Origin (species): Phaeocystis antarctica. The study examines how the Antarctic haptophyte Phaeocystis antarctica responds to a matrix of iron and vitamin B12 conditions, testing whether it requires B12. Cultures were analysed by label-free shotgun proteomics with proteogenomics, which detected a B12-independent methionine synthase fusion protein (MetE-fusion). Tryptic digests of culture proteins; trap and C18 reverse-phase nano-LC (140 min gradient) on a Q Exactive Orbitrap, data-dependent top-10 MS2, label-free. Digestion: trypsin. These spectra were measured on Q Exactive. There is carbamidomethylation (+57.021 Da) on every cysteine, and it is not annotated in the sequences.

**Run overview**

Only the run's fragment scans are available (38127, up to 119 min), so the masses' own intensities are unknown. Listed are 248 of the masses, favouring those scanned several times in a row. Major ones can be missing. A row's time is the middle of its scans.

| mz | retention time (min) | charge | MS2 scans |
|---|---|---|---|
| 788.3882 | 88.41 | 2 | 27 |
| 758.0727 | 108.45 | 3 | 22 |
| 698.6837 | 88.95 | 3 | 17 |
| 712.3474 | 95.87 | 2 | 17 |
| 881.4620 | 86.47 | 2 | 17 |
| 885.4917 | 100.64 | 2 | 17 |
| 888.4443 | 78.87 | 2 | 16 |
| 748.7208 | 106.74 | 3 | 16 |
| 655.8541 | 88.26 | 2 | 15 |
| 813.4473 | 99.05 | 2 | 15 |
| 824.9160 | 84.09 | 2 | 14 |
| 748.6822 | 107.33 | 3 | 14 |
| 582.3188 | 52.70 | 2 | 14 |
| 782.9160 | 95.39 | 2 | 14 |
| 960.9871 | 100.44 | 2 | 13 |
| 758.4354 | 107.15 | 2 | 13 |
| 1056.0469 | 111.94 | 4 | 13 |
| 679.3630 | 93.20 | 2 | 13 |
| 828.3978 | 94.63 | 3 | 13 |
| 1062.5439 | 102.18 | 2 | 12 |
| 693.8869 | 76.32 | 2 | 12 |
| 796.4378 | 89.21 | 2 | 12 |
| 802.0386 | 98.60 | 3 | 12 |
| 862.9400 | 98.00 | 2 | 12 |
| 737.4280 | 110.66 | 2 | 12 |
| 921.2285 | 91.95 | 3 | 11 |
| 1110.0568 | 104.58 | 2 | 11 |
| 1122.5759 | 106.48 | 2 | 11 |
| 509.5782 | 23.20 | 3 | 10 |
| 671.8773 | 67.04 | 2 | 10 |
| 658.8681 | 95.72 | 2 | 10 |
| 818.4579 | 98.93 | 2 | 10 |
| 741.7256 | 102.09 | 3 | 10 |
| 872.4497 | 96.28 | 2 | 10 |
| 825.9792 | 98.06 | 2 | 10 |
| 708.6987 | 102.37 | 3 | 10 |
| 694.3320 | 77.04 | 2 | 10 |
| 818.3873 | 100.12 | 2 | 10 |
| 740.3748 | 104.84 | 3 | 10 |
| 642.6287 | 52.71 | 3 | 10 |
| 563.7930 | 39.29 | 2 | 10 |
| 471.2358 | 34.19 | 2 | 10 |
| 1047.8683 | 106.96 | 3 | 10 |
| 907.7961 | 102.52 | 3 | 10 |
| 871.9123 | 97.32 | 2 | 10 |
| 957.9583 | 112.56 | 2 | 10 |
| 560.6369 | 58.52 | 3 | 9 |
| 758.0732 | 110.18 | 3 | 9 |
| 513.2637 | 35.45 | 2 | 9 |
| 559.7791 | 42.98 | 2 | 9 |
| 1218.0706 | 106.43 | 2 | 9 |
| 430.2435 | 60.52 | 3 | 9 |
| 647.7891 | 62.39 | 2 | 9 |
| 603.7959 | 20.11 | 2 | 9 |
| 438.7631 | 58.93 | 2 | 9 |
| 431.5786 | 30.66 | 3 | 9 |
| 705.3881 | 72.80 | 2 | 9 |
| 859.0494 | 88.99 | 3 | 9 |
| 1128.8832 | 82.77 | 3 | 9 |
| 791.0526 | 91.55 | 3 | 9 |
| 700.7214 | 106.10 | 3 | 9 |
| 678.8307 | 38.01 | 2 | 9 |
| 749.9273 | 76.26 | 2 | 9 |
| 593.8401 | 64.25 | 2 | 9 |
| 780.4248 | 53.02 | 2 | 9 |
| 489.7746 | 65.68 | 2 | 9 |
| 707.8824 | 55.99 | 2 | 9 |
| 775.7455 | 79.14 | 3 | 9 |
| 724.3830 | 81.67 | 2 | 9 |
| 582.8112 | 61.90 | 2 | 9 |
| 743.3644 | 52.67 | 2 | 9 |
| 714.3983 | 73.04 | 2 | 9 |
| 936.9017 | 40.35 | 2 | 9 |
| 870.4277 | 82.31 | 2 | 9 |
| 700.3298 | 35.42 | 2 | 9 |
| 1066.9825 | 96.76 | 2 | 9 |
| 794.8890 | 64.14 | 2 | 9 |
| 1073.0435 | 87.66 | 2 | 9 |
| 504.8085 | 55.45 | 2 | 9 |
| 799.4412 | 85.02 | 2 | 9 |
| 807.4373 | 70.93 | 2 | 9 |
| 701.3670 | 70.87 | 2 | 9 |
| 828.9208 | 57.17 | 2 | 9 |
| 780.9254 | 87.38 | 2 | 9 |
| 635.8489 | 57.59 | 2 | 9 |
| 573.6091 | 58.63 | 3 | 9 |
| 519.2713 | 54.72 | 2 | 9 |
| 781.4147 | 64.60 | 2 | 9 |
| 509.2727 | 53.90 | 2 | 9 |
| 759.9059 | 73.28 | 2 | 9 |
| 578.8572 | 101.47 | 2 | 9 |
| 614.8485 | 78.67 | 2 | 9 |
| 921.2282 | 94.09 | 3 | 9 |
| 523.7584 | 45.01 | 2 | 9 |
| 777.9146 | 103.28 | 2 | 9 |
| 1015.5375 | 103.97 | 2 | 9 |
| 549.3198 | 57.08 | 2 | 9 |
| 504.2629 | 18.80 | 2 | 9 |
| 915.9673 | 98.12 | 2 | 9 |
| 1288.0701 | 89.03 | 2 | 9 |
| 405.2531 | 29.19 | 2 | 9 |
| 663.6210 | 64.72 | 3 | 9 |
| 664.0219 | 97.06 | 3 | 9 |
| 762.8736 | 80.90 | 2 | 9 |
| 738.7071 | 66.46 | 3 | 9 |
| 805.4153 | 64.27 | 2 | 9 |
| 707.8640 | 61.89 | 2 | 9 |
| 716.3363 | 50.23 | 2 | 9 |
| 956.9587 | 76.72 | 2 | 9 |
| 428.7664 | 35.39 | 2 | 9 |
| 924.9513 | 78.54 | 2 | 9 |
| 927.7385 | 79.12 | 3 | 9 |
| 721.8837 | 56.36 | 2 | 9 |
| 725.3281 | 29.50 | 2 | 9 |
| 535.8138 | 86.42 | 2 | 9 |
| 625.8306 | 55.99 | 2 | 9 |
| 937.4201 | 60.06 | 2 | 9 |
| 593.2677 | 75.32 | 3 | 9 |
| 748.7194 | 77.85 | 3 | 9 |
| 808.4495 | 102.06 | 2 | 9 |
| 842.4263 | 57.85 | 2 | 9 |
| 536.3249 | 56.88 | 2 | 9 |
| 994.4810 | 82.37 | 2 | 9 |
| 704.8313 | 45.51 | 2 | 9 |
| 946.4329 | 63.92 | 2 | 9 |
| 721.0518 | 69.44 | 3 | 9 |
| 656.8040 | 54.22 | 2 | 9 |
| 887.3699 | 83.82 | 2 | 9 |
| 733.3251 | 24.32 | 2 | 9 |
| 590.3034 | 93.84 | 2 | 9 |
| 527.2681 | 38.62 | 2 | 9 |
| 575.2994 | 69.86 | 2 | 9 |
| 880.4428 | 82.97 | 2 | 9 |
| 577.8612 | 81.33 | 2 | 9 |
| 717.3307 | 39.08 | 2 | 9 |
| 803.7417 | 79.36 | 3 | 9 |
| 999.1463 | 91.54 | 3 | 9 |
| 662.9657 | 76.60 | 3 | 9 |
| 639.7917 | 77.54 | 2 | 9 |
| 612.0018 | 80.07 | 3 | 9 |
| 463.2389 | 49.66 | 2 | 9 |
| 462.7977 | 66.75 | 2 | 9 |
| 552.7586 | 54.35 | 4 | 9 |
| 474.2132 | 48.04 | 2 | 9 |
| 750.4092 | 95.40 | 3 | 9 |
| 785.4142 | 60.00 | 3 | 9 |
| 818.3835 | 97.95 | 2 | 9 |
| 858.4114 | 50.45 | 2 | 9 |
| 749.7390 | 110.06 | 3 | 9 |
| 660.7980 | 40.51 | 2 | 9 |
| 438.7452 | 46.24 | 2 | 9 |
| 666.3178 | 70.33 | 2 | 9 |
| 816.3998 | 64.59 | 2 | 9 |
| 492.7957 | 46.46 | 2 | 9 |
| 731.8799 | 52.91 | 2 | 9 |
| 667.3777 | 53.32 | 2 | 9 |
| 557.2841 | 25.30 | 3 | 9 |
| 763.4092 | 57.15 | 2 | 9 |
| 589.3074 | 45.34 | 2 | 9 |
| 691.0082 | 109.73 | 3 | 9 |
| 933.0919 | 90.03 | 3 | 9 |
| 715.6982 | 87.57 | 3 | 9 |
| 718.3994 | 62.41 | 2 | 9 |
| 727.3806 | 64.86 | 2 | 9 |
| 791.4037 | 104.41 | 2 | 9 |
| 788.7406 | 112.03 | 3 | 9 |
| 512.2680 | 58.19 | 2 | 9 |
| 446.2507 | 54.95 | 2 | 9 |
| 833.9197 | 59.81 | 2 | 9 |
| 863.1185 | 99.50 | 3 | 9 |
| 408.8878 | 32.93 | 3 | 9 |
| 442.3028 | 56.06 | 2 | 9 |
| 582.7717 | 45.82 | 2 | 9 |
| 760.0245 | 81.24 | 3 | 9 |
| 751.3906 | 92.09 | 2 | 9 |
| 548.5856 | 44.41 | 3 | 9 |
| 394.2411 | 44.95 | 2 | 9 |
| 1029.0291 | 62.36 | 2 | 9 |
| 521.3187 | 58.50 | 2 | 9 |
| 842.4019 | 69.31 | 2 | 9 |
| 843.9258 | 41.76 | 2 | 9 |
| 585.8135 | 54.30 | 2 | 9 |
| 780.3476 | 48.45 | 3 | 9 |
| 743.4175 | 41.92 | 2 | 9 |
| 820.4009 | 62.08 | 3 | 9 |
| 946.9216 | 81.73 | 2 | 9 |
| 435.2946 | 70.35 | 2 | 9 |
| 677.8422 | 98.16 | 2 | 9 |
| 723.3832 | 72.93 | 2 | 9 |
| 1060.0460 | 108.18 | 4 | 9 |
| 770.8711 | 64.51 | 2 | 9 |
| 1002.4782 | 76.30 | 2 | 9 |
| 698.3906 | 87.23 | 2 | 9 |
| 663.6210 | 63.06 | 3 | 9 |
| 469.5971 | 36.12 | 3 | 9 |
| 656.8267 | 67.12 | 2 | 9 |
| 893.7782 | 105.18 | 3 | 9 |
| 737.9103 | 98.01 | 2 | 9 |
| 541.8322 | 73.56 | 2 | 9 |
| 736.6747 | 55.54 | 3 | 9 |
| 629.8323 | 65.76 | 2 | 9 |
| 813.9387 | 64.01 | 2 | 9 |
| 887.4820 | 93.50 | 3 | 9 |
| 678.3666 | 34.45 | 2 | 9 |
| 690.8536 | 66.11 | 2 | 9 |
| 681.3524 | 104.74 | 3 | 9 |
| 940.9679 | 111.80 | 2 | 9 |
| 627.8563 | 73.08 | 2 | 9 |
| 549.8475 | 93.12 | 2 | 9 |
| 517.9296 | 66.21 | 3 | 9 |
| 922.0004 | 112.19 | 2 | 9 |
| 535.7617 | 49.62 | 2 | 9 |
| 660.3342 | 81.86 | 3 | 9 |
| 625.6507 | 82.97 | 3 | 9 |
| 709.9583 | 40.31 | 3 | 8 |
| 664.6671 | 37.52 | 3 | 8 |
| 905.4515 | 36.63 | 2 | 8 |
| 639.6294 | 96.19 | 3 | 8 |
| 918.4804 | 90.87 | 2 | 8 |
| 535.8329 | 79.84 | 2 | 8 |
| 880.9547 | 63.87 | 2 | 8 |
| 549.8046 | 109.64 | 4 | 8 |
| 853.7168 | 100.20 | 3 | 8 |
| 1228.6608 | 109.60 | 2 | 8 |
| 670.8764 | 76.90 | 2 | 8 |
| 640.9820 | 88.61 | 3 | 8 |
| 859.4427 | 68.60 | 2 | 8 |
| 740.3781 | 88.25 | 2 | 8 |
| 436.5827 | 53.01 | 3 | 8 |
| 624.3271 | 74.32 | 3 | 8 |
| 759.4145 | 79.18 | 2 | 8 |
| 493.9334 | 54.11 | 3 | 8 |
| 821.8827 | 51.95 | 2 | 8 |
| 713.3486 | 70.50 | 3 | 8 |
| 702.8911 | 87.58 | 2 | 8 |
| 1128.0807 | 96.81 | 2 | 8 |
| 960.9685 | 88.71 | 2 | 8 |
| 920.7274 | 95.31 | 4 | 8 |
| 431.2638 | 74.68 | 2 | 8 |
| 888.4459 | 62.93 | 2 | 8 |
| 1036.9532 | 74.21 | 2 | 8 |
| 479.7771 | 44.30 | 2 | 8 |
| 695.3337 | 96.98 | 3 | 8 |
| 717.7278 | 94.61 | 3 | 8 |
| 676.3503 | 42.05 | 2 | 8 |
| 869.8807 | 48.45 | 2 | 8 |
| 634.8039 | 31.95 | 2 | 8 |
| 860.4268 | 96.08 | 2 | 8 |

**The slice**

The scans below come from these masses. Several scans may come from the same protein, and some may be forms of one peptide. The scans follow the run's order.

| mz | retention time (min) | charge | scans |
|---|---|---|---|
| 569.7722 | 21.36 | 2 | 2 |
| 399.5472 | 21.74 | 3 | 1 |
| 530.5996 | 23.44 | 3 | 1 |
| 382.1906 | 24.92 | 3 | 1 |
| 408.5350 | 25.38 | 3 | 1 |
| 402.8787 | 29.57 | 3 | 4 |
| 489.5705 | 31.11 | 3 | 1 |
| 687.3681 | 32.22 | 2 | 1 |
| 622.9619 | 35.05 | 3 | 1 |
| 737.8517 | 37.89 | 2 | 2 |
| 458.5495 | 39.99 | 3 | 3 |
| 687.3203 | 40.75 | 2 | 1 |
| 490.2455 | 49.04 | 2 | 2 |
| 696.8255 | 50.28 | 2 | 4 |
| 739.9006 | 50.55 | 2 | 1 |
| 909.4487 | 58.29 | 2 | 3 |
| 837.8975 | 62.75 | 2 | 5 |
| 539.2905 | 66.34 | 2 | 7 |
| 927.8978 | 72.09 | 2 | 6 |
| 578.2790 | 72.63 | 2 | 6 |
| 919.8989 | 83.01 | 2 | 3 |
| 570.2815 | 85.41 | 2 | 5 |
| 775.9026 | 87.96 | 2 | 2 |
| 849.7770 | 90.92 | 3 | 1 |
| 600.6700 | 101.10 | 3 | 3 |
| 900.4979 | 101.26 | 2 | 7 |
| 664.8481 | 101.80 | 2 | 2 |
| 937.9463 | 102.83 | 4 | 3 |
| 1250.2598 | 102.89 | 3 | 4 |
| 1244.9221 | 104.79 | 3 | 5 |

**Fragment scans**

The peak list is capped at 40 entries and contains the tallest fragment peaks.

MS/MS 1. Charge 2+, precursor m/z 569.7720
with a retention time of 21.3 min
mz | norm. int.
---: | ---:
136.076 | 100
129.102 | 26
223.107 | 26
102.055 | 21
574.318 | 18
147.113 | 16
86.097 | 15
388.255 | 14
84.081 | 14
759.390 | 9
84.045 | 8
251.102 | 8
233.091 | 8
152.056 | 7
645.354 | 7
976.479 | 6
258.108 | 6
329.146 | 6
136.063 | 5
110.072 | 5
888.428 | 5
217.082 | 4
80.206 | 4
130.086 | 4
ID: YSENAGEAAVK
Probability correct: 99%
Source protein: Uncharacterized protein (PANT1444_LOCUS11665, A0A7S0HK19)
Matched peaks: y1 at 147.113, y4 at 388.255, y6 at 574.318, y7 at 645.354, y8 at 759.390, b2 at 251.102, y1-H2O at 129.102, y1-NH3 at 130.086, b2-H2O at 233.091, a2 at 223.107, int(SE) at 217.082, int(AGE) at 258.108, int(AGEA) at 329.146, immonium E-H2O at 84.045, immonium K-NH3 at 84.081, immonium E at 102.055, immonium Y at 136.076

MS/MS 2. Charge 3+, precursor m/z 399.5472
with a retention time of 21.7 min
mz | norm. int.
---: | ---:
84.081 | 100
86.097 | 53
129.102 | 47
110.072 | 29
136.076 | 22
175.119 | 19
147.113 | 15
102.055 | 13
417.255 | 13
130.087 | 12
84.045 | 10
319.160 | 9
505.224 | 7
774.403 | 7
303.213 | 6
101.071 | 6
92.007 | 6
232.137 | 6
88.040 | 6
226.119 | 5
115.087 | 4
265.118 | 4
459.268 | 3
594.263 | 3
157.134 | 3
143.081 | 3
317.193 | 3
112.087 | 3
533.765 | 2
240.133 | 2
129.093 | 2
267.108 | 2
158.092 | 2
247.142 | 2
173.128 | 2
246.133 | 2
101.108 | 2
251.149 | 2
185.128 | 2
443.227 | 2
ID: KLEHAIADGDK
Probability correct: 90%
Source protein: Ketosynthase family 3 (KS3) domain-containing protein (PANT1444_LOCUS3991, A0A7S0E519)
Matched peaks: y1 at 147.113, y3 at 319.160, y5 at 505.224, y1-H2O at 129.102, y1-NH3 at 130.087, b4-NH3^2 at 246.133, a1 at 101.108, immonium E-H2O at 84.045, immonium K-NH3 at 84.081, immonium L/I at 86.097, immonium D at 88.040, immonium E at 102.055, immonium H at 110.072

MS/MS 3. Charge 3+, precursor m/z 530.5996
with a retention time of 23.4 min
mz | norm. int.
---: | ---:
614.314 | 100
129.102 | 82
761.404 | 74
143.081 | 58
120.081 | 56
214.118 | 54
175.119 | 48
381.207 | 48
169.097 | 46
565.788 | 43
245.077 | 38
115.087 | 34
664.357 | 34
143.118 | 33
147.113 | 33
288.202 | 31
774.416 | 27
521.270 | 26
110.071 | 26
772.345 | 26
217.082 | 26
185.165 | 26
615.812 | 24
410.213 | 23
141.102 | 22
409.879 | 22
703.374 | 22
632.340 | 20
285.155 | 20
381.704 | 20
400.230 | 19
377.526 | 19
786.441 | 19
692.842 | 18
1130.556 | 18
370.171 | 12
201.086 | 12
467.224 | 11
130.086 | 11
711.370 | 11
ID: FSQPPASNPPSHAPR
Probability correct: 90%
Source protein: Uncharacterized protein (PANT1444_LOCUS3905, A0A7S0E4Y9)
Matched peaks: y1 at 175.119, y6 at 664.357, y7 at 761.404, y7^2 at 381.207, y11^2 at 565.788, y12^2 at 614.314, y12^3 at 409.879, int(PASN) at 370.171, int(PPASN) at 467.224, immonium H at 110.071, immonium F at 120.081, y12^3 iso1 at 410.213

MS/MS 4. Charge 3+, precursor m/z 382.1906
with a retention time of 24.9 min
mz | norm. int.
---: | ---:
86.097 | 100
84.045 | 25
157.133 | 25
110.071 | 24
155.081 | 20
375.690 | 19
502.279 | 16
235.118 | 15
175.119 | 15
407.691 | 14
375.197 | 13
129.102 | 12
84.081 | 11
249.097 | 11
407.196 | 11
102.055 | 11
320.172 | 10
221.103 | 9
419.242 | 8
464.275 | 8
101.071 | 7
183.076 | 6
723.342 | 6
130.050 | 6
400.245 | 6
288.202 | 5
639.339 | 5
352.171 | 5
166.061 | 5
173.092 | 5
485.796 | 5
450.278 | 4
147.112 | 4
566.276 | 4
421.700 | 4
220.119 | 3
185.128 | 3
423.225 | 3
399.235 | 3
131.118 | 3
ID: EAIQHM(+15.99)MIR
Probability correct: 95%
Source protein: Sulphate adenylyltransferase catalytic domain-containing protein (PANT1444_LOCUS11597, A0A7S0EPR6)
Matched peaks: y1 at 175.119, y2 at 288.202, y3 at 419.242, y4 at 566.276, y5^2 at 352.171, y4-CH4SO at 502.279, y5-CH4SO at 639.339, y5-CH4SO^2 at 320.172, y6-NH3^2 at 407.691, b2-H2O at 183.076, a1 at 102.055, a2 at 173.092, int(AI-CO) at 157.133, int(AI) at 185.128, immonium E-H2O at 84.045, immonium L/I at 86.097, immonium Q at 101.071, immonium H at 110.071

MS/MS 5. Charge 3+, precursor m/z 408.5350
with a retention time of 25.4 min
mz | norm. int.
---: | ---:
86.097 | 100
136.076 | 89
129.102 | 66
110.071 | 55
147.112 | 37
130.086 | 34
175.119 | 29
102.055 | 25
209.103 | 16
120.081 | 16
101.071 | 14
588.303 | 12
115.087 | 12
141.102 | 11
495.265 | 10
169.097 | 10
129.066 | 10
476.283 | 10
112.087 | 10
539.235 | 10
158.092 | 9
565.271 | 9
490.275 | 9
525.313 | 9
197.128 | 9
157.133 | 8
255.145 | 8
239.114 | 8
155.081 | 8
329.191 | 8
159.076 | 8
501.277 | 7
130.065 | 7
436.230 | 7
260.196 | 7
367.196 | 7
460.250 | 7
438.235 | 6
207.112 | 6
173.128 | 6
ID: HAIGGEYGAGYK picked at isotope +1
Probability correct: 90%
Close rivals: HTWNPGASTPR, probability 5%
Different peptides fit this precursor.
Source protein: EF-hand domain-containing protein (PANT1444_LOCUS1744, A0A7S0HCV4)
Matched peaks under the best match: y1 at 147.112, y3 at 367.196, y4 at 438.235, b2 at 209.103, b5 at 436.230, b6 at 565.271, y1-H2O at 129.102, y1-NH3 at 130.086, int(GA-CO) at 101.071, int(GA) at 129.066, immonium L/I at 86.097, immonium E at 102.055, immonium H at 110.071, immonium Y at 136.076

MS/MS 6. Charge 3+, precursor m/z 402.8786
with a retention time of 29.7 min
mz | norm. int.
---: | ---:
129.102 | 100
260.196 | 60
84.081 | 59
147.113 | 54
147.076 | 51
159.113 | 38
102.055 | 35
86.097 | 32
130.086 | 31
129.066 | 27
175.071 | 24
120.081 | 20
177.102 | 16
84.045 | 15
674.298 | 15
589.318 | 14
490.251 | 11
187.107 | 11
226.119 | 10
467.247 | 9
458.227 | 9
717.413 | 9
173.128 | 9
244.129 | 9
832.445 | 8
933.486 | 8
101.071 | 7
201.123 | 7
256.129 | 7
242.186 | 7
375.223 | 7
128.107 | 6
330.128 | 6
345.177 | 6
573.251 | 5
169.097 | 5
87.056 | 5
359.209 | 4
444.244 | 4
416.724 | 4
ID: SSVTDKVDDLK
Probability correct: 99%
Source protein: Uncharacterized protein (PANT1444_LOCUS11665, A0A7S0HK19)
Matched peaks: y1 at 147.113, y2 at 260.196, y3 at 375.223, y4 at 490.251, y5 at 589.318, y6 at 717.413, y6^2 at 359.209, y7 at 832.445, y7^2 at 416.724, y8 at 933.486, y8^2 at 467.247, b2 at 175.071, y1-H2O at 129.102, y1-NH3 at 130.086, y2-H2O at 242.186, b3-H2O at 256.129, a2 at 147.076, int(SV-CO) at 159.113, int(SV-H2O) at 169.097, int(VT-CO) at 173.128, int(SV) at 187.107, int(VT) at 201.123, int(DK) at 244.129, int(VDD) at 330.128, int(TDK) at 345.177, int(VTDK) at 444.244, int(DKVD) at 458.227, immonium K-NH3 at 84.081, immonium L/I at 86.097

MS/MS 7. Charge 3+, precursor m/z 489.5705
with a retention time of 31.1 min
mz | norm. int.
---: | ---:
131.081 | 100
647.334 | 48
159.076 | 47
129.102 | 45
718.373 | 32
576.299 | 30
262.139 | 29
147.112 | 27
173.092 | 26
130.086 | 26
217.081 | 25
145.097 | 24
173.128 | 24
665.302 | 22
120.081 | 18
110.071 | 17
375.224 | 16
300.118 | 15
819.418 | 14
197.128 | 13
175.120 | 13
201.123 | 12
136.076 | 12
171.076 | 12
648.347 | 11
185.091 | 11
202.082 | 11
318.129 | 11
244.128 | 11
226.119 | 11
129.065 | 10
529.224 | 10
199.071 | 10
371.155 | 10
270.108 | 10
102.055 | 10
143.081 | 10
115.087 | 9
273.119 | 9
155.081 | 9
ID: SATDTATTAASNLDK
Probability correct: 99%
Source protein: Uncharacterized protein (PANT1444_LOCUS11665, A0A7S0HK19)
Matched peaks: y1 at 147.112, y2 at 262.139, y3 at 375.224, y5 at 576.299, y6 at 647.334, y7 at 718.373, y8 at 819.418, b2 at 159.076, y1-H2O at 129.102, y1-NH3 at 130.086, y2-H2O at 244.128, b6-H2O at 529.224, a2 at 131.081, int(AA-CO) at 115.087, int(AA) at 143.081, int(AT-CO) at 145.097, int(AT-H2O) at 155.081, int(AT) at 173.092, int(TD-H2O) at 199.071, int(SN) at 202.082, int(TD) at 217.081, int(ASN) at 273.119, int(TDT-H2O) at 300.118, int(TDT) at 318.129

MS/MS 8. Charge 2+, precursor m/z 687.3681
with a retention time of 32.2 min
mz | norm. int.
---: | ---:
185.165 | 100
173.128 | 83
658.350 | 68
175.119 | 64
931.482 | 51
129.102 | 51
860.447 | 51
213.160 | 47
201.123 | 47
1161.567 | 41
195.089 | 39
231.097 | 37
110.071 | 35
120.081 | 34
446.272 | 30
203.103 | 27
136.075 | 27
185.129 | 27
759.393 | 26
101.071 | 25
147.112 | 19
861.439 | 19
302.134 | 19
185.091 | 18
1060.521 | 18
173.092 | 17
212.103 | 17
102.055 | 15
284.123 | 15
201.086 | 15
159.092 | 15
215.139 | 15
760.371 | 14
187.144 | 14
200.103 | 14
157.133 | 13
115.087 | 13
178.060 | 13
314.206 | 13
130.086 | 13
ID: VITEATTPDVTAR
Probability correct: 99%
Source protein: PI3K/PI4K catalytic domain-containing protein (PANT1444_LOCUS11428, A0A7S0HR04)
Matched peaks: y1 at 175.119, y4 at 446.272, y6 at 658.350, y7 at 759.393, y8 at 860.447, y9 at 931.482, y10 at 1060.521, y11 at 1161.567, b2 at 213.160, b3 at 314.206, a2 at 185.165, int(AT) at 173.092, int(VT-CO) at 173.128, int(TT-H2O) at 185.091, int(IT-CO) at 187.144, int(EA) at 201.086, int(VT) at 201.123, int(TT) at 203.103, int(IT) at 215.139, int(TE) at 231.097, int(TEA-H2O) at 284.123, int(TEA) at 302.134, immonium E at 102.055

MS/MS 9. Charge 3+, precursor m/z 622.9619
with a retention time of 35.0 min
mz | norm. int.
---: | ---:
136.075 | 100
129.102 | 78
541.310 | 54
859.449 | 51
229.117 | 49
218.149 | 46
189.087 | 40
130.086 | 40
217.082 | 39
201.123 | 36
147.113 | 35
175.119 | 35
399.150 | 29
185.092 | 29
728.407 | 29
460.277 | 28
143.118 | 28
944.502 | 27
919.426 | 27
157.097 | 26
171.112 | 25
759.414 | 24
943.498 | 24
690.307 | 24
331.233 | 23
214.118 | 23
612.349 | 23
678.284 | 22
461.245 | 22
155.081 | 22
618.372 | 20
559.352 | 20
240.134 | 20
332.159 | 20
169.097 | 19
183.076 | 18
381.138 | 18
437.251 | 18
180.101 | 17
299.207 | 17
ID: SEEEVTASEATDKPFAR
Probability correct: 60%
Source protein: aspartate--tRNA ligase (PANT1444_LOCUS3947, A0A7S0E5Z4), if the peptide is right
Matched peaks: y1 at 175.119, y5 at 618.372, b2 at 217.082, a2 at 189.087

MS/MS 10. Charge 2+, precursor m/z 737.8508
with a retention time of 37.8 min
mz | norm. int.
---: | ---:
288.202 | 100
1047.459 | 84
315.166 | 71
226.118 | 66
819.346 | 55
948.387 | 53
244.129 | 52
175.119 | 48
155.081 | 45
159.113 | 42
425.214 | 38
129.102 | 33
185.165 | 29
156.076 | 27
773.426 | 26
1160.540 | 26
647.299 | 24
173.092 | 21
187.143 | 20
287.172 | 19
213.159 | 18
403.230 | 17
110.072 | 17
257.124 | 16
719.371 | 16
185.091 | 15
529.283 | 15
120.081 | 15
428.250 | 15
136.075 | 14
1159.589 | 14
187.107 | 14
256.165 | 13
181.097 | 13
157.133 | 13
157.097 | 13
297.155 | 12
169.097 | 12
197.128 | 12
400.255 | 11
ID: ATAAIVEGDEDDIR
Probability correct: 90%
Source protein: Tim44-like domain-containing protein (PANT1444_LOCUS4196, A0A7S0HDP5)
Matched peaks: y1 at 175.119, y2 at 288.202, y3 at 403.230, y5 at 647.299, y7 at 819.346, y8 at 948.387, y9 at 1047.459, y10 at 1160.540, b2 at 173.092, b3 at 244.129, b4 at 315.166, b5 at 428.250, b2-H2O at 155.081, b3-H2O at 226.118, b4-H2O at 297.155, a4 at 287.172, a5 at 400.255, int(IV-CO) at 185.165, int(IV) at 213.159, int(AAI) at 256.165

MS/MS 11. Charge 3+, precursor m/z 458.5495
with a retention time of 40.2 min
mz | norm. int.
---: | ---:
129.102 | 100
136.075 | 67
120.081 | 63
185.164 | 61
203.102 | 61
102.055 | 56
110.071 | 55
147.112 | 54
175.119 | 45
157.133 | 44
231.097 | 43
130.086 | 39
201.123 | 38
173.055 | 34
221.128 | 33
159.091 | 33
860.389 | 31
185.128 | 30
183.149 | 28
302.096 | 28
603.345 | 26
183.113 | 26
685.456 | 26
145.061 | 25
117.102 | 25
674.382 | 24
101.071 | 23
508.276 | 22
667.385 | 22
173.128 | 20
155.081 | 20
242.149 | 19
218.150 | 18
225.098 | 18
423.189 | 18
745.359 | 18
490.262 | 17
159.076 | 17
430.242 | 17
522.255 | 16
ID: DGEVIDWTSHSK
Probability correct: 90%
Source protein: Nucleoside diphosphate kinase (PANT1444_LOCUS17155, A0A7S0HS77)
Matched peaks: y1 at 147.112, y6 at 745.359, y7 at 860.389, b2 at 173.055, b3 at 302.096, y1-H2O at 129.102, y1-NH3 at 130.086, a2 at 145.061, immonium E at 102.055, immonium H at 110.071, immonium W at 159.091

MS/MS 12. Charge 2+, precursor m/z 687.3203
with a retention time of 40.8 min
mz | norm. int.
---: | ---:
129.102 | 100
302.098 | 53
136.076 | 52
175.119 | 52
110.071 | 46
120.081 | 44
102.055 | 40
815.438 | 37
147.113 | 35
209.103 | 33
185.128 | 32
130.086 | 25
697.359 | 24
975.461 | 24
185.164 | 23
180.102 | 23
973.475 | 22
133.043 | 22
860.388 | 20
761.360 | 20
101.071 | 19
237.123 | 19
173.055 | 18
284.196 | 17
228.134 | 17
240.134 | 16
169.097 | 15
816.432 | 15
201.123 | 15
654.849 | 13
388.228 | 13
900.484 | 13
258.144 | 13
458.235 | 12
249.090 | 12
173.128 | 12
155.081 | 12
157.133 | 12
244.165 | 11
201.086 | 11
Same neutral mass as scan 11, at another charge. Shared peaks include that scan's b2, b3, y1 and y7.
ID: DGEVIDWTSHSK
Probability correct: 99%
Source protein: Nucleoside diphosphate kinase (PANT1444_LOCUS17155, A0A7S0HS77)
Matched peaks: y1 at 147.113, y4 at 458.235, y7 at 860.388, y8 at 973.475, b2 at 173.055, b3 at 302.098, y1-H2O at 129.102, y1-NH3 at 130.086, immonium E at 102.055, immonium H at 110.071

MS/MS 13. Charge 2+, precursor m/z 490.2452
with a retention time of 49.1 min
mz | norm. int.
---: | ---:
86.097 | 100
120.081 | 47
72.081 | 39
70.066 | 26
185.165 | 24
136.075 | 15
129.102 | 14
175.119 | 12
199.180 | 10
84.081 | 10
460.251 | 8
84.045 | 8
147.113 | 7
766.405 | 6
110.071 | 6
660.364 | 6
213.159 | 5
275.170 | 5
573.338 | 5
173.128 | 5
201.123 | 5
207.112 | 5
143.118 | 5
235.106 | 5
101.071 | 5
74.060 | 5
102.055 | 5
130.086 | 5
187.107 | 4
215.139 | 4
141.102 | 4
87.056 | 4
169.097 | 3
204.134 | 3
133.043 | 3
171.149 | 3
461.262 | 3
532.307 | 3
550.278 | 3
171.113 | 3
ID: GDFSIEVGR
Probability correct: 99%
Source protein: Nucleoside diphosphate kinase (PANT1444_LOCUS17155, A0A7S0HS77)
Matched peaks: y1 at 175.119, y4 at 460.251, y5 at 573.338, y6 at 660.364, int(SI-CO) at 173.128, int(SI) at 201.123, int(FS-CO) at 207.112, int(FS) at 235.106, immonium V at 72.081, immonium E-H2O at 84.045, immonium L/I at 86.097, immonium E at 102.055, immonium F at 120.081

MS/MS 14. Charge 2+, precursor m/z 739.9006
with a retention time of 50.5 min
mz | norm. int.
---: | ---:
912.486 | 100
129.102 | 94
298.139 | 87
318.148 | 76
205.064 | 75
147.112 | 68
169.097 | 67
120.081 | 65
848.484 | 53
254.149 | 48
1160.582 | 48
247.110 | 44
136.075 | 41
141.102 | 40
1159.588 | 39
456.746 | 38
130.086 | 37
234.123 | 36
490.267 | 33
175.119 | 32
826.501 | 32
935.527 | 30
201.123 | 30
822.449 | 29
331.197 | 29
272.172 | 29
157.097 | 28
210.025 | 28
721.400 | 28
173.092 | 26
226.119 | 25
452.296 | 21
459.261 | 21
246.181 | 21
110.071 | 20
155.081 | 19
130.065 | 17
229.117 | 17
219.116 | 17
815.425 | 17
ID: GVLPAEPPVEPVM(+15.99)K
Probability correct: 90%
Source protein: (d)CMP kinase (PANT1444_LOCUS16322, A0A7S0HVR3)
Matched peaks: y1 at 147.112, y4 at 490.267, y7 at 815.425, y8 at 912.486, y8^2 at 456.746, b2 at 157.097, y1-NH3 at 130.086, y8-CH4SO at 848.484, a2 at 129.102, int(PAE) at 298.139

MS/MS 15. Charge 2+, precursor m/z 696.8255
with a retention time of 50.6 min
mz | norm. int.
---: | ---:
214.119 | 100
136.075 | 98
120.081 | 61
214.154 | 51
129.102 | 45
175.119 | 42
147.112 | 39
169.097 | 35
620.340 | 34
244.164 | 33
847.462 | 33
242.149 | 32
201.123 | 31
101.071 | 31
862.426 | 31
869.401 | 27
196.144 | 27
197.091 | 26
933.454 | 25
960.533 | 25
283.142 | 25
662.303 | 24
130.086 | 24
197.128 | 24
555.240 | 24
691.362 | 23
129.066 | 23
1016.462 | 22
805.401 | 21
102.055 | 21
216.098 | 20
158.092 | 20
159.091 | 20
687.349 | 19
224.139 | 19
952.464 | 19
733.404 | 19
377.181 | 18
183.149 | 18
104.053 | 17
ID: VNYFNSLSM(+15.99)SSK
Probability correct: 90%
Source protein: Acetohydroxy-acid reductoisomerase (PANT1444_LOCUS11805, A0A7S0ERF5)
Matched peaks: y1 at 147.112, y5 at 555.240, y8 at 869.401, y9 at 1016.462, b2 at 214.119, b3 at 377.181, y1-H2O at 129.102, y1-NH3 at 130.086, y7-CH4SO at 691.362, y8-CH4SO at 805.401, b2-NH3 at 197.091, immonium M at 104.053, immonium F at 120.081, immonium Y at 136.075

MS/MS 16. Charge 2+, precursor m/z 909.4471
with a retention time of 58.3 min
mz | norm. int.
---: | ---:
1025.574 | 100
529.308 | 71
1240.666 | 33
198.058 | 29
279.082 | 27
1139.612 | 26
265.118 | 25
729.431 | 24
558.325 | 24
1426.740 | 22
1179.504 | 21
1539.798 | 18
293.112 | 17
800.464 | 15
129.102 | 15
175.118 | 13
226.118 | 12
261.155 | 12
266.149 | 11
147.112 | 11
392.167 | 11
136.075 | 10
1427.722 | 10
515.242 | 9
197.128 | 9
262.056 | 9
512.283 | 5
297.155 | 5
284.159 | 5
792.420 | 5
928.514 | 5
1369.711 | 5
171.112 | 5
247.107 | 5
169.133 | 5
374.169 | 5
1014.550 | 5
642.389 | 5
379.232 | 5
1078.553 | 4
ID: MM(+15.99)LGETNPQASLPGSIR
Probability correct: 80%
Close rivals: M(+15.99)MLGETNPQASLPGSIR, probability 20%
Localization is not certain.
Source protein: Nucleoside diphosphate kinase (PANT1444_LOCUS17155, A0A7S0HS77)
Matched peaks under the best match: y1 at 175.118, y5 at 529.308, y6 at 642.389, y7 at 729.431, y8 at 800.464, y9 at 928.514, y10 at 1025.574, y11 at 1139.612, y12 at 1240.666, y13 at 1369.711, y14 at 1426.740, y15 at 1539.798, b2 at 279.082, b3 at 392.167, y5-NH3 at 512.283, int(LG) at 171.112, int(PQ) at 226.118, int(PQA) at 297.155

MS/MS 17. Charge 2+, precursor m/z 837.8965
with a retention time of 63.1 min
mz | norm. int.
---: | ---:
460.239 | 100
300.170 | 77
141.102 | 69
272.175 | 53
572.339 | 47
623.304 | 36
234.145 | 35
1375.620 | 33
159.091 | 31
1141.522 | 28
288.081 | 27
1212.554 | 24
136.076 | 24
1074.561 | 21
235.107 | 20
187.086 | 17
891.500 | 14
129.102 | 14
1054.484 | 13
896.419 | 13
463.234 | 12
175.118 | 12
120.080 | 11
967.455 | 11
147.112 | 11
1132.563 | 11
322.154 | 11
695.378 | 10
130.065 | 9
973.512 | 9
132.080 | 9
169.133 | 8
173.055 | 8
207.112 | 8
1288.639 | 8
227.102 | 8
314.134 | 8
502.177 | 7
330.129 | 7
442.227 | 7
ID: DGDVDVTSWQPGSLAK
Probability correct: 90%
Source protein: Uncharacterized protein (PANT1444_LOCUS10620, A0A7S0HPG0)
Matched peaks: y1 at 147.112, y6 at 572.339, y9 at 973.512, y10 at 1074.561, y12 at 1288.639, b2 at 173.055, b3 at 288.081, b5 at 502.177, y1-H2O at 129.102, immonium W at 159.091

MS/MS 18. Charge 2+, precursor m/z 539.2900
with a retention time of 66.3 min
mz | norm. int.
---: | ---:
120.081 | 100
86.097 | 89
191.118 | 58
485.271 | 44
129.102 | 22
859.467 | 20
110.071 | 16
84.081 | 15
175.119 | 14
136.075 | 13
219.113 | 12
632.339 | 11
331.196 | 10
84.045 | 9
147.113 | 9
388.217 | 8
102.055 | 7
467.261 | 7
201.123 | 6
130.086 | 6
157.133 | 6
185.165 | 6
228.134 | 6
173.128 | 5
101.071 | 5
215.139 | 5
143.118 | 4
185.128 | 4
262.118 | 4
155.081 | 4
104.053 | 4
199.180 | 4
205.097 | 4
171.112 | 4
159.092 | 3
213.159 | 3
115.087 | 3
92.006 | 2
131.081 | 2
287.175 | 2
ID: AFGGLFPGPSK
Probability correct: 99%
Source protein: Magnesium-protoporphyrin IX methyltransferase C-terminal domain-containing protein (PANT1444_LOCUS17697, A0A7S0HX88)
Matched peaks: y1 at 147.113, y3 at 331.196, y4 at 388.217, y5 at 485.271, y6 at 632.339, y9 at 859.467, b2 at 219.113, y1-H2O at 129.102, y1-NH3 at 130.086, y5-H2O at 467.261, a2 at 191.118, int(GL-CO) at 143.118, int(PG) at 155.081, int(GL) at 171.112, int(FG) at 205.097, int(GGL) at 228.134, int(FGG) at 262.118, immonium K-NH3 at 84.081, immonium L/I at 86.097, immonium F at 120.081

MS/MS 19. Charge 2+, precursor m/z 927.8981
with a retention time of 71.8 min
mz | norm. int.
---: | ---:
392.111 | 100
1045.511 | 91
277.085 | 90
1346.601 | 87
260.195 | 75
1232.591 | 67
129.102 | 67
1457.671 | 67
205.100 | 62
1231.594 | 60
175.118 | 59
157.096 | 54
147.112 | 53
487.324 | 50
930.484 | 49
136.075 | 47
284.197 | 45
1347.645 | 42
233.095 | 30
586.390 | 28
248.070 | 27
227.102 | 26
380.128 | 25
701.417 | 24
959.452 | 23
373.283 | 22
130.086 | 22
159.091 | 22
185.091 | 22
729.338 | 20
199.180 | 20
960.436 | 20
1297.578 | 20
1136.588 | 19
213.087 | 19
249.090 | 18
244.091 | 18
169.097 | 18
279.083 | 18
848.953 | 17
ID: TMM(+15.99)EDWDNDDVNLLK
Probability correct: 55%
Close rivals: TM(+15.99)MEDWDNDDVNLLK, probability 40%
Localization is not certain.
Source protein: Acetohydroxy-acid reductoisomerase (PANT1444_LOCUS11805, A0A7S0ERF5)
Matched peaks under the best match: y1 at 147.112, y2 at 260.195, y3 at 373.283, y4 at 487.324, y5 at 586.390, y6 at 701.417, y8 at 930.484, y9 at 1045.511, y10 at 1231.594, y11 at 1346.601, b2 at 233.095, b3 at 380.128, y1-H2O at 129.102, y1-NH3 at 130.086, a2 at 205.100, int(M(+15.99)E-CO) at 249.090, int(M(+15.99)E) at 277.085, int(MM(+15.99)) at 279.083, int(M(+15.99)ED) at 392.111, immonium W at 159.091, y10 iso1 at 1232.591

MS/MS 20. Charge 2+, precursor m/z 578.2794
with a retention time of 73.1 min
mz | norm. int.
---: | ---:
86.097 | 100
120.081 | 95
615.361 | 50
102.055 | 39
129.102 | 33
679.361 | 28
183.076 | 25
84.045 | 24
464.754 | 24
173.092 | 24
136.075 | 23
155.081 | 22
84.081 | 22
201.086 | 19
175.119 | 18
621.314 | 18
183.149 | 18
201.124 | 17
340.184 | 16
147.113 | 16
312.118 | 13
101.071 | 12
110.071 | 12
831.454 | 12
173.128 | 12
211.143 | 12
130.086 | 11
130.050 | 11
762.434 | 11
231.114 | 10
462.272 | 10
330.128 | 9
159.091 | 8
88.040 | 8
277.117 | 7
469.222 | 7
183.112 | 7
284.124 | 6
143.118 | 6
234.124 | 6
ID: EAEFPLFM(+15.99)R
Probability correct: 99%
Source protein: Glycerol-3-phosphate dehydrogenase [NAD(+)] (PANT1444_LOCUS14173, A0A7S0EXZ6)
Matched peaks: y1 at 175.119, y3 at 469.222, y5 at 679.361, y5^2 at 340.184, b2 at 201.086, b3 at 330.128, y5-CH4SO at 615.361, y6-CH4SO at 762.434, b2-H2O at 183.076, b3-H2O at 312.118, a1 at 102.055, a2 at 173.092, int(PL-CO) at 183.149, int(PL) at 211.143, int(EF) at 277.117, immonium E-H2O at 84.045, immonium L/I at 86.097, immonium F at 120.081

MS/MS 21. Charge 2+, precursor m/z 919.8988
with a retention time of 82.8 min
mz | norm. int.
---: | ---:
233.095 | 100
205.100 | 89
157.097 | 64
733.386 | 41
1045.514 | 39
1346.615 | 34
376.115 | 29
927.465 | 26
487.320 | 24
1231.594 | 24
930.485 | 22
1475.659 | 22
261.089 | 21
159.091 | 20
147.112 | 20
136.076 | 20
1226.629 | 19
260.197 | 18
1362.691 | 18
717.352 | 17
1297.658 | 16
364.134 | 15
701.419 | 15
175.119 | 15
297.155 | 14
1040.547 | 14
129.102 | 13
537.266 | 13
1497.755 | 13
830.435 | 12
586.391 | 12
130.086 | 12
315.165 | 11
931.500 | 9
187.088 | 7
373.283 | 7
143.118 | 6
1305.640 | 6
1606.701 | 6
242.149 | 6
ID: TMMEDWDNDDVNLLK
Probability correct: 99%
Source protein: Acetohydroxy-acid reductoisomerase (PANT1444_LOCUS11805, A0A7S0ERF5)
Matched peaks: y1 at 147.112, y2 at 260.197, y3 at 373.283, y4 at 487.320, y5 at 586.391, y6 at 701.419, y8 at 930.485, y9 at 1045.514, y10 at 1231.594, y11 at 1346.615, y12 at 1475.659, y13 at 1606.701, b2 at 233.095, b3 at 364.134, y1-H2O at 129.102, y1-NH3 at 130.086, a2 at 205.100, int(ME) at 261.089, int(MED) at 376.115, immonium W at 159.091
Looks chimeric with: GDGIAEAWLGHPVFQDK (2+), giving y4 at 537.266, y6 at 733.386, y8 at 927.465, y9 at 1040.547, y10 at 1226.629, y11 at 1297.658

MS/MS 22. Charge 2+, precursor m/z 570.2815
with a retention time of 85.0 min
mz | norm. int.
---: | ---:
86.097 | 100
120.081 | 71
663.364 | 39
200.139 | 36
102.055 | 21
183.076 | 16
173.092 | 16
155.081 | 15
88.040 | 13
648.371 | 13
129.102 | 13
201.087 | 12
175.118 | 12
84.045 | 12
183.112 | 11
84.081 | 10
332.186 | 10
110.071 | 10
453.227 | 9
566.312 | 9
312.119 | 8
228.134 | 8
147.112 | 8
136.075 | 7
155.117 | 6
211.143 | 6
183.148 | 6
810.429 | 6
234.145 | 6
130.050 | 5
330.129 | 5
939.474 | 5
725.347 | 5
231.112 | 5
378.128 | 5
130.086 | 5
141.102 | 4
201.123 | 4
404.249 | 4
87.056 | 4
Compared with scan 20, the neutral mass is about 16.00 Da lighter. The peaks in common include scan 20's b2, b3 and y1. Moved by the same mass, divided by the ion's charge: that scan's y3 to 453.227, y5 to 663.364, y5^2 to 332.186.
ID: EAEFPLFMR
Probability correct: 99%
Source protein: Glycerol-3-phosphate dehydrogenase [NAD(+)] (PANT1444_LOCUS14173, A0A7S0EXZ6)
Matched peaks: y1 at 175.118, y3 at 453.227, y4 at 566.312, y5 at 663.364, y5^2 at 332.186, y6 at 810.429, y7 at 939.474, b2 at 201.087, b3 at 330.129, b2-H2O at 183.076, b3-H2O at 312.119, a1 at 102.055, a2 at 173.092, int(PL-CO) at 183.148, int(PL) at 211.143, immonium E-H2O at 84.045, immonium L/I at 86.097, immonium F at 120.081

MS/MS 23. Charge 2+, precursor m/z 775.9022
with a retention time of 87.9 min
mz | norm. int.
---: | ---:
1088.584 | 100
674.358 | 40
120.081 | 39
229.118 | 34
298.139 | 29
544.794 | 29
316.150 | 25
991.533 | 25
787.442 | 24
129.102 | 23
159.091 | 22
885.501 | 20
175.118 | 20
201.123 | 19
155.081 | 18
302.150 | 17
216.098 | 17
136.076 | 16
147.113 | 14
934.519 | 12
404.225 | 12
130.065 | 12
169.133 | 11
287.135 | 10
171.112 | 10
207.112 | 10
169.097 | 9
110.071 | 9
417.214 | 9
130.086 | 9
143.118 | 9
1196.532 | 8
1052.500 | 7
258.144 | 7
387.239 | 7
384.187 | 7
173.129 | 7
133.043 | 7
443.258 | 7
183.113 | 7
ID: LDSFPGFLGNVTAGR
Probability correct: 99%
Source protein: Ketosynthase family 3 (KS3) domain-containing protein (PANT1444_LOCUS3991, A0A7S0E519)
Matched peaks: y1 at 175.118, y4 at 404.225, y7 at 674.358, y8 at 787.442, y9 at 934.519, y10 at 991.533, y11 at 1088.584, y11^2 at 544.794, b2 at 229.118, b3 at 316.150, b3-H2O at 298.139, a2 at 201.123, int(LG-CO) at 143.118, int(PG) at 155.081, int(LG) at 171.112, int(FPG) at 302.150, immonium F at 120.081

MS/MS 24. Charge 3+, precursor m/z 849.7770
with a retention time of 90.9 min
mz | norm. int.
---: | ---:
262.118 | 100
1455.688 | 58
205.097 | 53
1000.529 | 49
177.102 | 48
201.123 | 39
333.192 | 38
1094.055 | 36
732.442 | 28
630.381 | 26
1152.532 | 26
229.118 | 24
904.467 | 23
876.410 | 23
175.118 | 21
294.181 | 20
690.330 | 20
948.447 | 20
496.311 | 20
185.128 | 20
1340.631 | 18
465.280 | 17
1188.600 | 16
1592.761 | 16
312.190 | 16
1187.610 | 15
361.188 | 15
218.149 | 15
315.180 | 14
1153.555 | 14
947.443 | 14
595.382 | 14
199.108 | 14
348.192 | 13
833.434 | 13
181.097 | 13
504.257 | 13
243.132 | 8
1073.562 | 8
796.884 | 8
ID: GFGVPTLIAVHPENDPTGDGLEIAK
Probability correct: 90%
Source protein: Acetohydroxy-acid reductoisomerase (PANT1444_LOCUS11805, A0A7S0ERF5)
Matched peaks: y2 at 218.149, y6 at 630.381, y10 at 1000.529, y14 at 1455.688, y15 at 1592.761, y15^2 at 796.884, y21^2 at 1094.055, b2 at 205.097, b3 at 262.118, b4 at 361.188, y2-NH3 at 201.123, y13-H2O at 1340.631, a2 at 177.102, a4 at 333.192, int(PT-H2O) at 181.097, int(IA) at 185.128, int(PT) at 199.108, int(LE) at 243.132, int(PTL-H2O) at 294.181, int(PTL) at 312.190, int(PTLIA) at 496.311, int(PTLIAV) at 595.382

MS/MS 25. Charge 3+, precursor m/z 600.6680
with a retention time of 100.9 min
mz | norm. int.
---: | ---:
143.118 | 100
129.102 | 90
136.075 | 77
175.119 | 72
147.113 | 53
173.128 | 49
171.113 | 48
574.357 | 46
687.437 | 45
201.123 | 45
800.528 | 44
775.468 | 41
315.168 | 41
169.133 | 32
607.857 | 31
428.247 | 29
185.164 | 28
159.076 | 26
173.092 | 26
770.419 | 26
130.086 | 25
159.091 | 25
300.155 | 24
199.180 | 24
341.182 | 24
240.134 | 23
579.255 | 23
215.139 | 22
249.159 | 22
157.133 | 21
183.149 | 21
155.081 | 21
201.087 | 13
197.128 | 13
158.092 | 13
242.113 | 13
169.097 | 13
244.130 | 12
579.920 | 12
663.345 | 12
ID: GIEFENGGPVLISNLIK
Probability correct: 90%
Source protein: Glycerol-3-phosphate dehydrogenase [NAD(+)] (PANT1444_LOCUS14173, A0A7S0EXZ6)
Matched peaks: y1 at 147.113, y5 at 574.357, y6 at 687.437, y7 at 800.528, b2 at 171.113, b3 at 300.155, y1-H2O at 129.102, y1-NH3 at 130.086, a2 at 143.118, int(ISN) at 315.168, int(LISN) at 428.247

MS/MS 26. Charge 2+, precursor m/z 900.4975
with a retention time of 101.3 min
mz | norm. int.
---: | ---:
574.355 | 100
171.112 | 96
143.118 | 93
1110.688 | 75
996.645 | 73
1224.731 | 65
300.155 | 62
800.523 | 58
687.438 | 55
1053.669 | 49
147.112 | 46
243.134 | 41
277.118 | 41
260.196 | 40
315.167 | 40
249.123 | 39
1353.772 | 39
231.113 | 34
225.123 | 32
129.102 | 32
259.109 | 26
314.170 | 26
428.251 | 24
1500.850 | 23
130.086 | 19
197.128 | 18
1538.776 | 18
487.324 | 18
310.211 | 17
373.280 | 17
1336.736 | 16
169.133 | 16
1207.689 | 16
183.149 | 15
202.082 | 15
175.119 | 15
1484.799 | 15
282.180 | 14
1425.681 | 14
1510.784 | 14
Same neutral mass as scan 25, at another charge and at about the same time. Shared peaks include that scan's b2, b3, y1, y5, y6 and y7.
ID: GIEFENGGPVLISNLIK
Probability correct: 99%
Source protein: Glycerol-3-phosphate dehydrogenase [NAD(+)] (PANT1444_LOCUS14173, A0A7S0EXZ6)
Matched peaks: y1 at 147.112, y2 at 260.196, y3 at 373.280, y4 at 487.324, y5 at 574.355, y6 at 687.438, y7 at 800.523, y9 at 996.645, y10 at 1053.669, y11 at 1110.688, y12 at 1224.731, y13 at 1353.772, y14 at 1500.850, b2 at 171.112, b3 at 300.155, y1-H2O at 129.102, y1-NH3 at 130.086, y13-NH3 at 1336.736, a2 at 143.118, int(PV-CO) at 169.133, int(PV) at 197.128, int(SN) at 202.082, int(IE-H2O) at 225.123, int(IE) at 243.134, int(EF-CO) at 249.123, int(EF-H2O) at 259.109, int(EF) at 277.118, int(PVL) at 310.211, int(ISN) at 315.167, int(LISN) at 428.251

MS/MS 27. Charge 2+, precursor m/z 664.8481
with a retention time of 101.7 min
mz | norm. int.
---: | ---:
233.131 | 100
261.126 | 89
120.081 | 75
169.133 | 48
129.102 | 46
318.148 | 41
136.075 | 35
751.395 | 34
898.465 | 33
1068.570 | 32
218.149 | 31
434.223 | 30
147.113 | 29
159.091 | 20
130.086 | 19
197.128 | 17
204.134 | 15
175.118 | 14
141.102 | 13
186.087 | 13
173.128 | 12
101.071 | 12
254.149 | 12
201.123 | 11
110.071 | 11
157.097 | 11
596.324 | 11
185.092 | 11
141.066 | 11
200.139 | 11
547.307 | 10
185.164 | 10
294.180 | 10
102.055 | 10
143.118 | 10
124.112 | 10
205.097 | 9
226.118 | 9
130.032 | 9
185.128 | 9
ID: M(+15.99)IGIFGFLAESK
Probability correct: 99%
Source protein: Chlorophyll a-b binding protein, chloroplastic (PANT1444_LOCUS21452, A0A7S0I5U4)
Matched peaks: y1 at 147.113, y4 at 434.223, y5 at 547.307, y7 at 751.395, y8 at 898.465, y10 at 1068.570, b2 at 261.126, b3 at 318.148, y1-H2O at 129.102, y1-NH3 at 130.086, b2-CH4SO at 197.128, b3-CH4SO at 254.149, a2 at 233.131, int(LA) at 185.128, int(FG) at 205.097, immonium E at 102.055, immonium F at 120.081

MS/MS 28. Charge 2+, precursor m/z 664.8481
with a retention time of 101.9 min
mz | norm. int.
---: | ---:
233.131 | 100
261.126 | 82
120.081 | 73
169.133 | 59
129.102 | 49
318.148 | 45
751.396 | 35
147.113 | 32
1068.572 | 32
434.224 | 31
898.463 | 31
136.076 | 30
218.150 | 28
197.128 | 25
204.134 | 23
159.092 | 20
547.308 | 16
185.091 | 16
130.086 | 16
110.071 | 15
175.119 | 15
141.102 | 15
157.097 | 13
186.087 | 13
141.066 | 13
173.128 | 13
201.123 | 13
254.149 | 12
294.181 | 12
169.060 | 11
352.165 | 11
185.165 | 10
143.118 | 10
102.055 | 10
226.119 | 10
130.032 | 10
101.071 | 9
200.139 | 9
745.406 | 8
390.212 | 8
The same precursor as scan 27 and at about the same time. The peaks in common include that scan's b2, b3, y1, y4, y5, y7, y8 and y10.
ID: M(+15.99)IGIFGFLAESK
Probability correct: 99%
Source protein: Chlorophyll a-b binding protein, chloroplastic (PANT1444_LOCUS21452, A0A7S0I5U4)
Matched peaks: y1 at 147.113, y4 at 434.224, y5 at 547.308, y7 at 751.396, y8 at 898.463, y10 at 1068.572, b2 at 261.126, b3 at 318.148, y1-H2O at 129.102, y1-NH3 at 130.086, b2-CH4SO at 197.128, b3-CH4SO at 254.149, a2 at 233.131, int(FGF) at 352.165, immonium E at 102.055, immonium F at 120.081

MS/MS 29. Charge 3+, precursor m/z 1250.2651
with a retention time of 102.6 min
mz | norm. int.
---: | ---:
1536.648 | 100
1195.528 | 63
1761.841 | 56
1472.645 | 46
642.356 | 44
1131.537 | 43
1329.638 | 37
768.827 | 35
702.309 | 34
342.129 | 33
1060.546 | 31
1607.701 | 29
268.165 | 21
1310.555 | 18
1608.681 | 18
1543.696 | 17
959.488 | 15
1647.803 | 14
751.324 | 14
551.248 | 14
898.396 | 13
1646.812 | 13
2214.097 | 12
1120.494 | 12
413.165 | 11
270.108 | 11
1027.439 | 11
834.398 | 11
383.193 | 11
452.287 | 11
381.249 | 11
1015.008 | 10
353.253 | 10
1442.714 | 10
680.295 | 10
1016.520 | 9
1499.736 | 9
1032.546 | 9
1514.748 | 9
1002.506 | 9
ID: AETALRPGYTPGDLGFDPLGLAPEDPAEFAEM(+15.99)QEK
Probability correct: 99%
Source protein: Chlorophyll a-b binding protein, chloroplastic (PANT1444_LOCUS19710, A0A7S0NEM4)
Matched peaks: y4 at 551.248, y5 at 680.295, y6 at 751.324, y7 at 898.396, y8 at 1027.439, y10 at 1195.528, y11 at 1310.555, y13 at 1536.648, y13^2 at 768.827, y14 at 1607.701, b6 at 642.356, b9 at 959.488, b10 at 1060.546, b13 at 1329.638, b14 at 1442.714, b15 at 1499.736, b16 at 1646.812, b17 at 1761.841, b20^2 at 1015.008, y7-CH4SO at 834.398, y10-CH4SO at 1131.537, y13-CH4SO at 1472.645, y14-CH4SO at 1543.696, a10 at 1032.546, int(PLG) at 268.165, int(PGD) at 270.108, int(PED) at 342.129, int(PLGL) at 381.249, int(PGDL) at 383.193, int(APED) at 413.165, int(PLGLA) at 452.287, b16 iso1 at 1647.803

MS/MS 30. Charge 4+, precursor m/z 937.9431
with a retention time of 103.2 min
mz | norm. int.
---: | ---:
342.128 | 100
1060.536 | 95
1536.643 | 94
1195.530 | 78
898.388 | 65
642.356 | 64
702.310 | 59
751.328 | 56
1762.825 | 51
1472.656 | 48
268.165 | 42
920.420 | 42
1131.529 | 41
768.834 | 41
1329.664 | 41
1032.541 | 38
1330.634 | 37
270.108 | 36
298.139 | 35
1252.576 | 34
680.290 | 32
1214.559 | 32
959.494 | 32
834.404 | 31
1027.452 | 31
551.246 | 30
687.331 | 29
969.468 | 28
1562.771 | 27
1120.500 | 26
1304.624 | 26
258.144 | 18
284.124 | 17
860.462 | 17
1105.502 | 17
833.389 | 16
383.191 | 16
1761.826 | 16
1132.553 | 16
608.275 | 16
The same neutral mass as scan 29, at another charge. Shared peaks include scan 29's y4, y5, y6, y7, y8, y10, y13 and y13^2.
ID: AETALRPGYTPGDLGFDPLGLAPEDPAEFAEM(+15.99)QEK
Probability correct: 90%
Source protein: Chlorophyll a-b binding protein, chloroplastic (PANT1444_LOCUS19710, A0A7S0NEM4)
Matched peaks: y4 at 551.246, y5 at 680.290, y6 at 751.328, y7 at 898.388, y8 at 1027.452, y10 at 1195.530, y13 at 1536.643, y13^2 at 768.834, b6 at 642.356, b9 at 959.494, b10 at 1060.536, b13 at 1329.664, b17 at 1761.826, y2-H2O at 258.144, y6-CH4SO at 687.331, y10-CH4SO at 1131.529, y13-CH4SO at 1472.656, b3-H2O at 284.124, a10 at 1032.541, int(PLG) at 268.165, int(PGD) at 270.108, int(APE) at 298.139, int(PED) at 342.128, int(PGDL) at 383.191

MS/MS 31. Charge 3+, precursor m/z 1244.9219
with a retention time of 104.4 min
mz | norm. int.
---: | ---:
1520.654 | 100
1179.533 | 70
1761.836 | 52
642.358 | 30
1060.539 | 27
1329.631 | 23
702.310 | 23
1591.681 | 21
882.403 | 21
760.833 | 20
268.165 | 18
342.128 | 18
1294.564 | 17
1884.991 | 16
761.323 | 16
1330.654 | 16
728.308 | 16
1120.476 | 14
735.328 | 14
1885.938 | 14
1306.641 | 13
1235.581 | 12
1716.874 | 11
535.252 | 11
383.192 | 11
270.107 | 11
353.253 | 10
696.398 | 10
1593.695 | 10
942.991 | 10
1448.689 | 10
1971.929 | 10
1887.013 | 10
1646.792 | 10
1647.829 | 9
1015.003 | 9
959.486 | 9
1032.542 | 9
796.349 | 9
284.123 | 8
Compared with scan 30, this peptide measures about 16.00 Da lighter. The peaks in common include that scan's b6, b9, b10 and b17. Moved by the same mass: scan 30's y4 to 535.252, y6 to 735.328, y7 to 882.403, y10 to 1179.533, y13 to 1520.654.
ID: AETALRPGYTPGDLGFDPLGLAPEDPAEFAEMQEK
Probability correct: 90%
Source protein: Chlorophyll a-b binding protein, chloroplastic (PANT1444_LOCUS19710, A0A7S0NEM4)
Matched peaks: y4 at 535.252, y6 at 735.328, y7 at 882.403, y10 at 1179.533, y11 at 1294.564, y13 at 1520.654, y13^2 at 760.833, y14 at 1591.681, y14^2 at 796.349, y18 at 1971.929, b6 at 642.358, b9 at 959.486, b10 at 1060.539, b13 at 1329.631, b16 at 1646.792, b17 at 1761.836, b20^2 at 1015.003, b3-H2O at 284.123, a10 at 1032.542, int(PLG) at 268.165, int(PGD) at 270.107, int(PED) at 342.128, int(PGDL) at 383.192

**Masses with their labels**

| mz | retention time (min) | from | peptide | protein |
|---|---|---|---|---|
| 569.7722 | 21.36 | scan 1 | YSENAGEAAVK | Uncharacterized protein (A0A7S0HK19) |
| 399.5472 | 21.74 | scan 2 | KLEHAIADGDK | Ketosynthase family 3 (KS3) domain-containing protein (A0A7S0E519) |
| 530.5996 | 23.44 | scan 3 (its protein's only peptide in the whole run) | FSQPPASNPPSHAPR | Uncharacterized protein (A0A7S0E4Y9) (rests on one peptide) |
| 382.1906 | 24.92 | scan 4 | EAIQHM(+15.99)MIR | Sulphate adenylyltransferase catalytic domain-containing protein (A0A7S0EPR6) |
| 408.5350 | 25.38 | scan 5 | HAIGGEYGAGYK picked at isotope +1 | EF-hand domain-containing protein (A0A7S0HCV4) |
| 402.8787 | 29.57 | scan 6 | SSVTDKVDDLK | Uncharacterized protein (A0A7S0HK19) |
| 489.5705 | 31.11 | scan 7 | SATDTATTAASNLDK | Uncharacterized protein (A0A7S0HK19) |
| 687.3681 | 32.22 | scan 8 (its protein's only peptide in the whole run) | VITEATTPDVTAR | PI3K/PI4K catalytic domain-containing protein (A0A7S0HR04) (rests on one peptide) |
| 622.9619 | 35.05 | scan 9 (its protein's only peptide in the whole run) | SEEEVTASEATDKPFAR (uncertain) | aspartate--tRNA ligase (A0A7S0E5Z4), if the peptide is right (rests on one peptide) |
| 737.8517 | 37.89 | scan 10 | ATAAIVEGDEDDIR | Tim44-like domain-containing protein (A0A7S0HDP5) |
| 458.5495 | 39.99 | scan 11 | DGEVIDWTSHSK | Nucleoside diphosphate kinase (A0A7S0HS77) |
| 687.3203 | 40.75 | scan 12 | DGEVIDWTSHSK | Nucleoside diphosphate kinase (A0A7S0HS77) |
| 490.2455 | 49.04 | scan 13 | GDFSIEVGR | Nucleoside diphosphate kinase (A0A7S0HS77) |
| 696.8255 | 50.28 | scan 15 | VNYFNSLSM(+15.99)SSK | Acetohydroxy-acid reductoisomerase (A0A7S0ERF5) |
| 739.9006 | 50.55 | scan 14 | GVLPAEPPVEPVM(+15.99)K | (d)CMP kinase (A0A7S0HVR3) |
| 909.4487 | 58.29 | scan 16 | MM(+15.99)LGETNPQASLPGSIR (site uncertain) | Nucleoside diphosphate kinase (A0A7S0HS77) |
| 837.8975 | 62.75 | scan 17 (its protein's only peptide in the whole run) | DGDVDVTSWQPGSLAK | Uncharacterized protein (A0A7S0HPG0) (rests on one peptide) |
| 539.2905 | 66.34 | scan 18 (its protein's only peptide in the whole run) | AFGGLFPGPSK | Magnesium-protoporphyrin IX methyltransferase C-terminal domain-containing protein (A0A7S0HX88) (rests on one peptide) |
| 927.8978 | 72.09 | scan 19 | TMM(+15.99)EDWDNDDVNLLK (site uncertain) | Acetohydroxy-acid reductoisomerase (A0A7S0ERF5) |
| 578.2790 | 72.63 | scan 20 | EAEFPLFM(+15.99)R | Glycerol-3-phosphate dehydrogenase [NAD(+)] (A0A7S0EXZ6) |
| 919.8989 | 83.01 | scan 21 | TMMEDWDNDDVNLLK | Acetohydroxy-acid reductoisomerase (A0A7S0ERF5) |
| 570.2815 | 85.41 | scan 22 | EAEFPLFMR | Glycerol-3-phosphate dehydrogenase [NAD(+)] (A0A7S0EXZ6) |
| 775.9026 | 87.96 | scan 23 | LDSFPGFLGNVTAGR | Ketosynthase family 3 (KS3) domain-containing protein (A0A7S0E519) |
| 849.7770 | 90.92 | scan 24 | GFGVPTLIAVHPENDPTGDGLEIAK | Acetohydroxy-acid reductoisomerase (A0A7S0ERF5) |
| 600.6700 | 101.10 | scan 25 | GIEFENGGPVLISNLIK | Glycerol-3-phosphate dehydrogenase [NAD(+)] (A0A7S0EXZ6) |
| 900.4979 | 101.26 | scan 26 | GIEFENGGPVLISNLIK | Glycerol-3-phosphate dehydrogenase [NAD(+)] (A0A7S0EXZ6) |
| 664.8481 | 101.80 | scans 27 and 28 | M(+15.99)IGIFGFLAESK | Chlorophyll a-b binding protein, chloroplastic (A0A7S0I5U4) |
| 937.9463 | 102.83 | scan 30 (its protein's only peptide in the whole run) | AETALRPGYTPGDLGFDPLGLAPEDPAEFAEM(+15.99)QEK | Chlorophyll a-b binding protein, chloroplastic (A0A7S0NEM4) (rests on one peptide) |
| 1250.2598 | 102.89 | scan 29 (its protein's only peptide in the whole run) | AETALRPGYTPGDLGFDPLGLAPEDPAEFAEM(+15.99)QEK | Chlorophyll a-b binding protein, chloroplastic (A0A7S0NEM4) (rests on one peptide) |
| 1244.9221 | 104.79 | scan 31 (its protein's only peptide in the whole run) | AETALRPGYTPGDLGFDPLGLAPEDPAEFAEMQEK | Chlorophyll a-b binding protein, chloroplastic (A0A7S0NEM4) (rests on one peptide) |

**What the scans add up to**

- Scans 1, 6 and 7: 3 peptides of Uncharacterized protein (PANT1444_LOCUS11665, A0A7S0HK19). These scans cover residues 101-111, 131-145 and 175-185 of its 190 residues.
- Scans 2 and 23: 2 peptides of Ketosynthase family 3 (KS3) domain-containing protein (PANT1444_LOCUS3991, A0A7S0E519). These scans cover residues 242-256 and 348-358 of its 1156 residues.
- Scans 11, 12, 13 and 16: 3 peptides of Nucleoside diphosphate kinase (PANT1444_LOCUS17155, A0A7S0HS77). These scans cover residues 129-154 and 176-187 of its 192 residues.
- Scans 15, 19, 21 and 24: 3 peptides of Acetohydroxy-acid reductoisomerase (PANT1444_LOCUS11805, A0A7S0ERF5). These scans cover residues 4-15, 170-194 and 317-331 of its 496 residues.
- Scans 20, 22, 25 and 26: 2 peptides of Glycerol-3-phosphate dehydrogenase [NAD(+)] (PANT1444_LOCUS14173, A0A7S0EXZ6). These scans cover residues 147-163 and 342-350 of its 367 residues.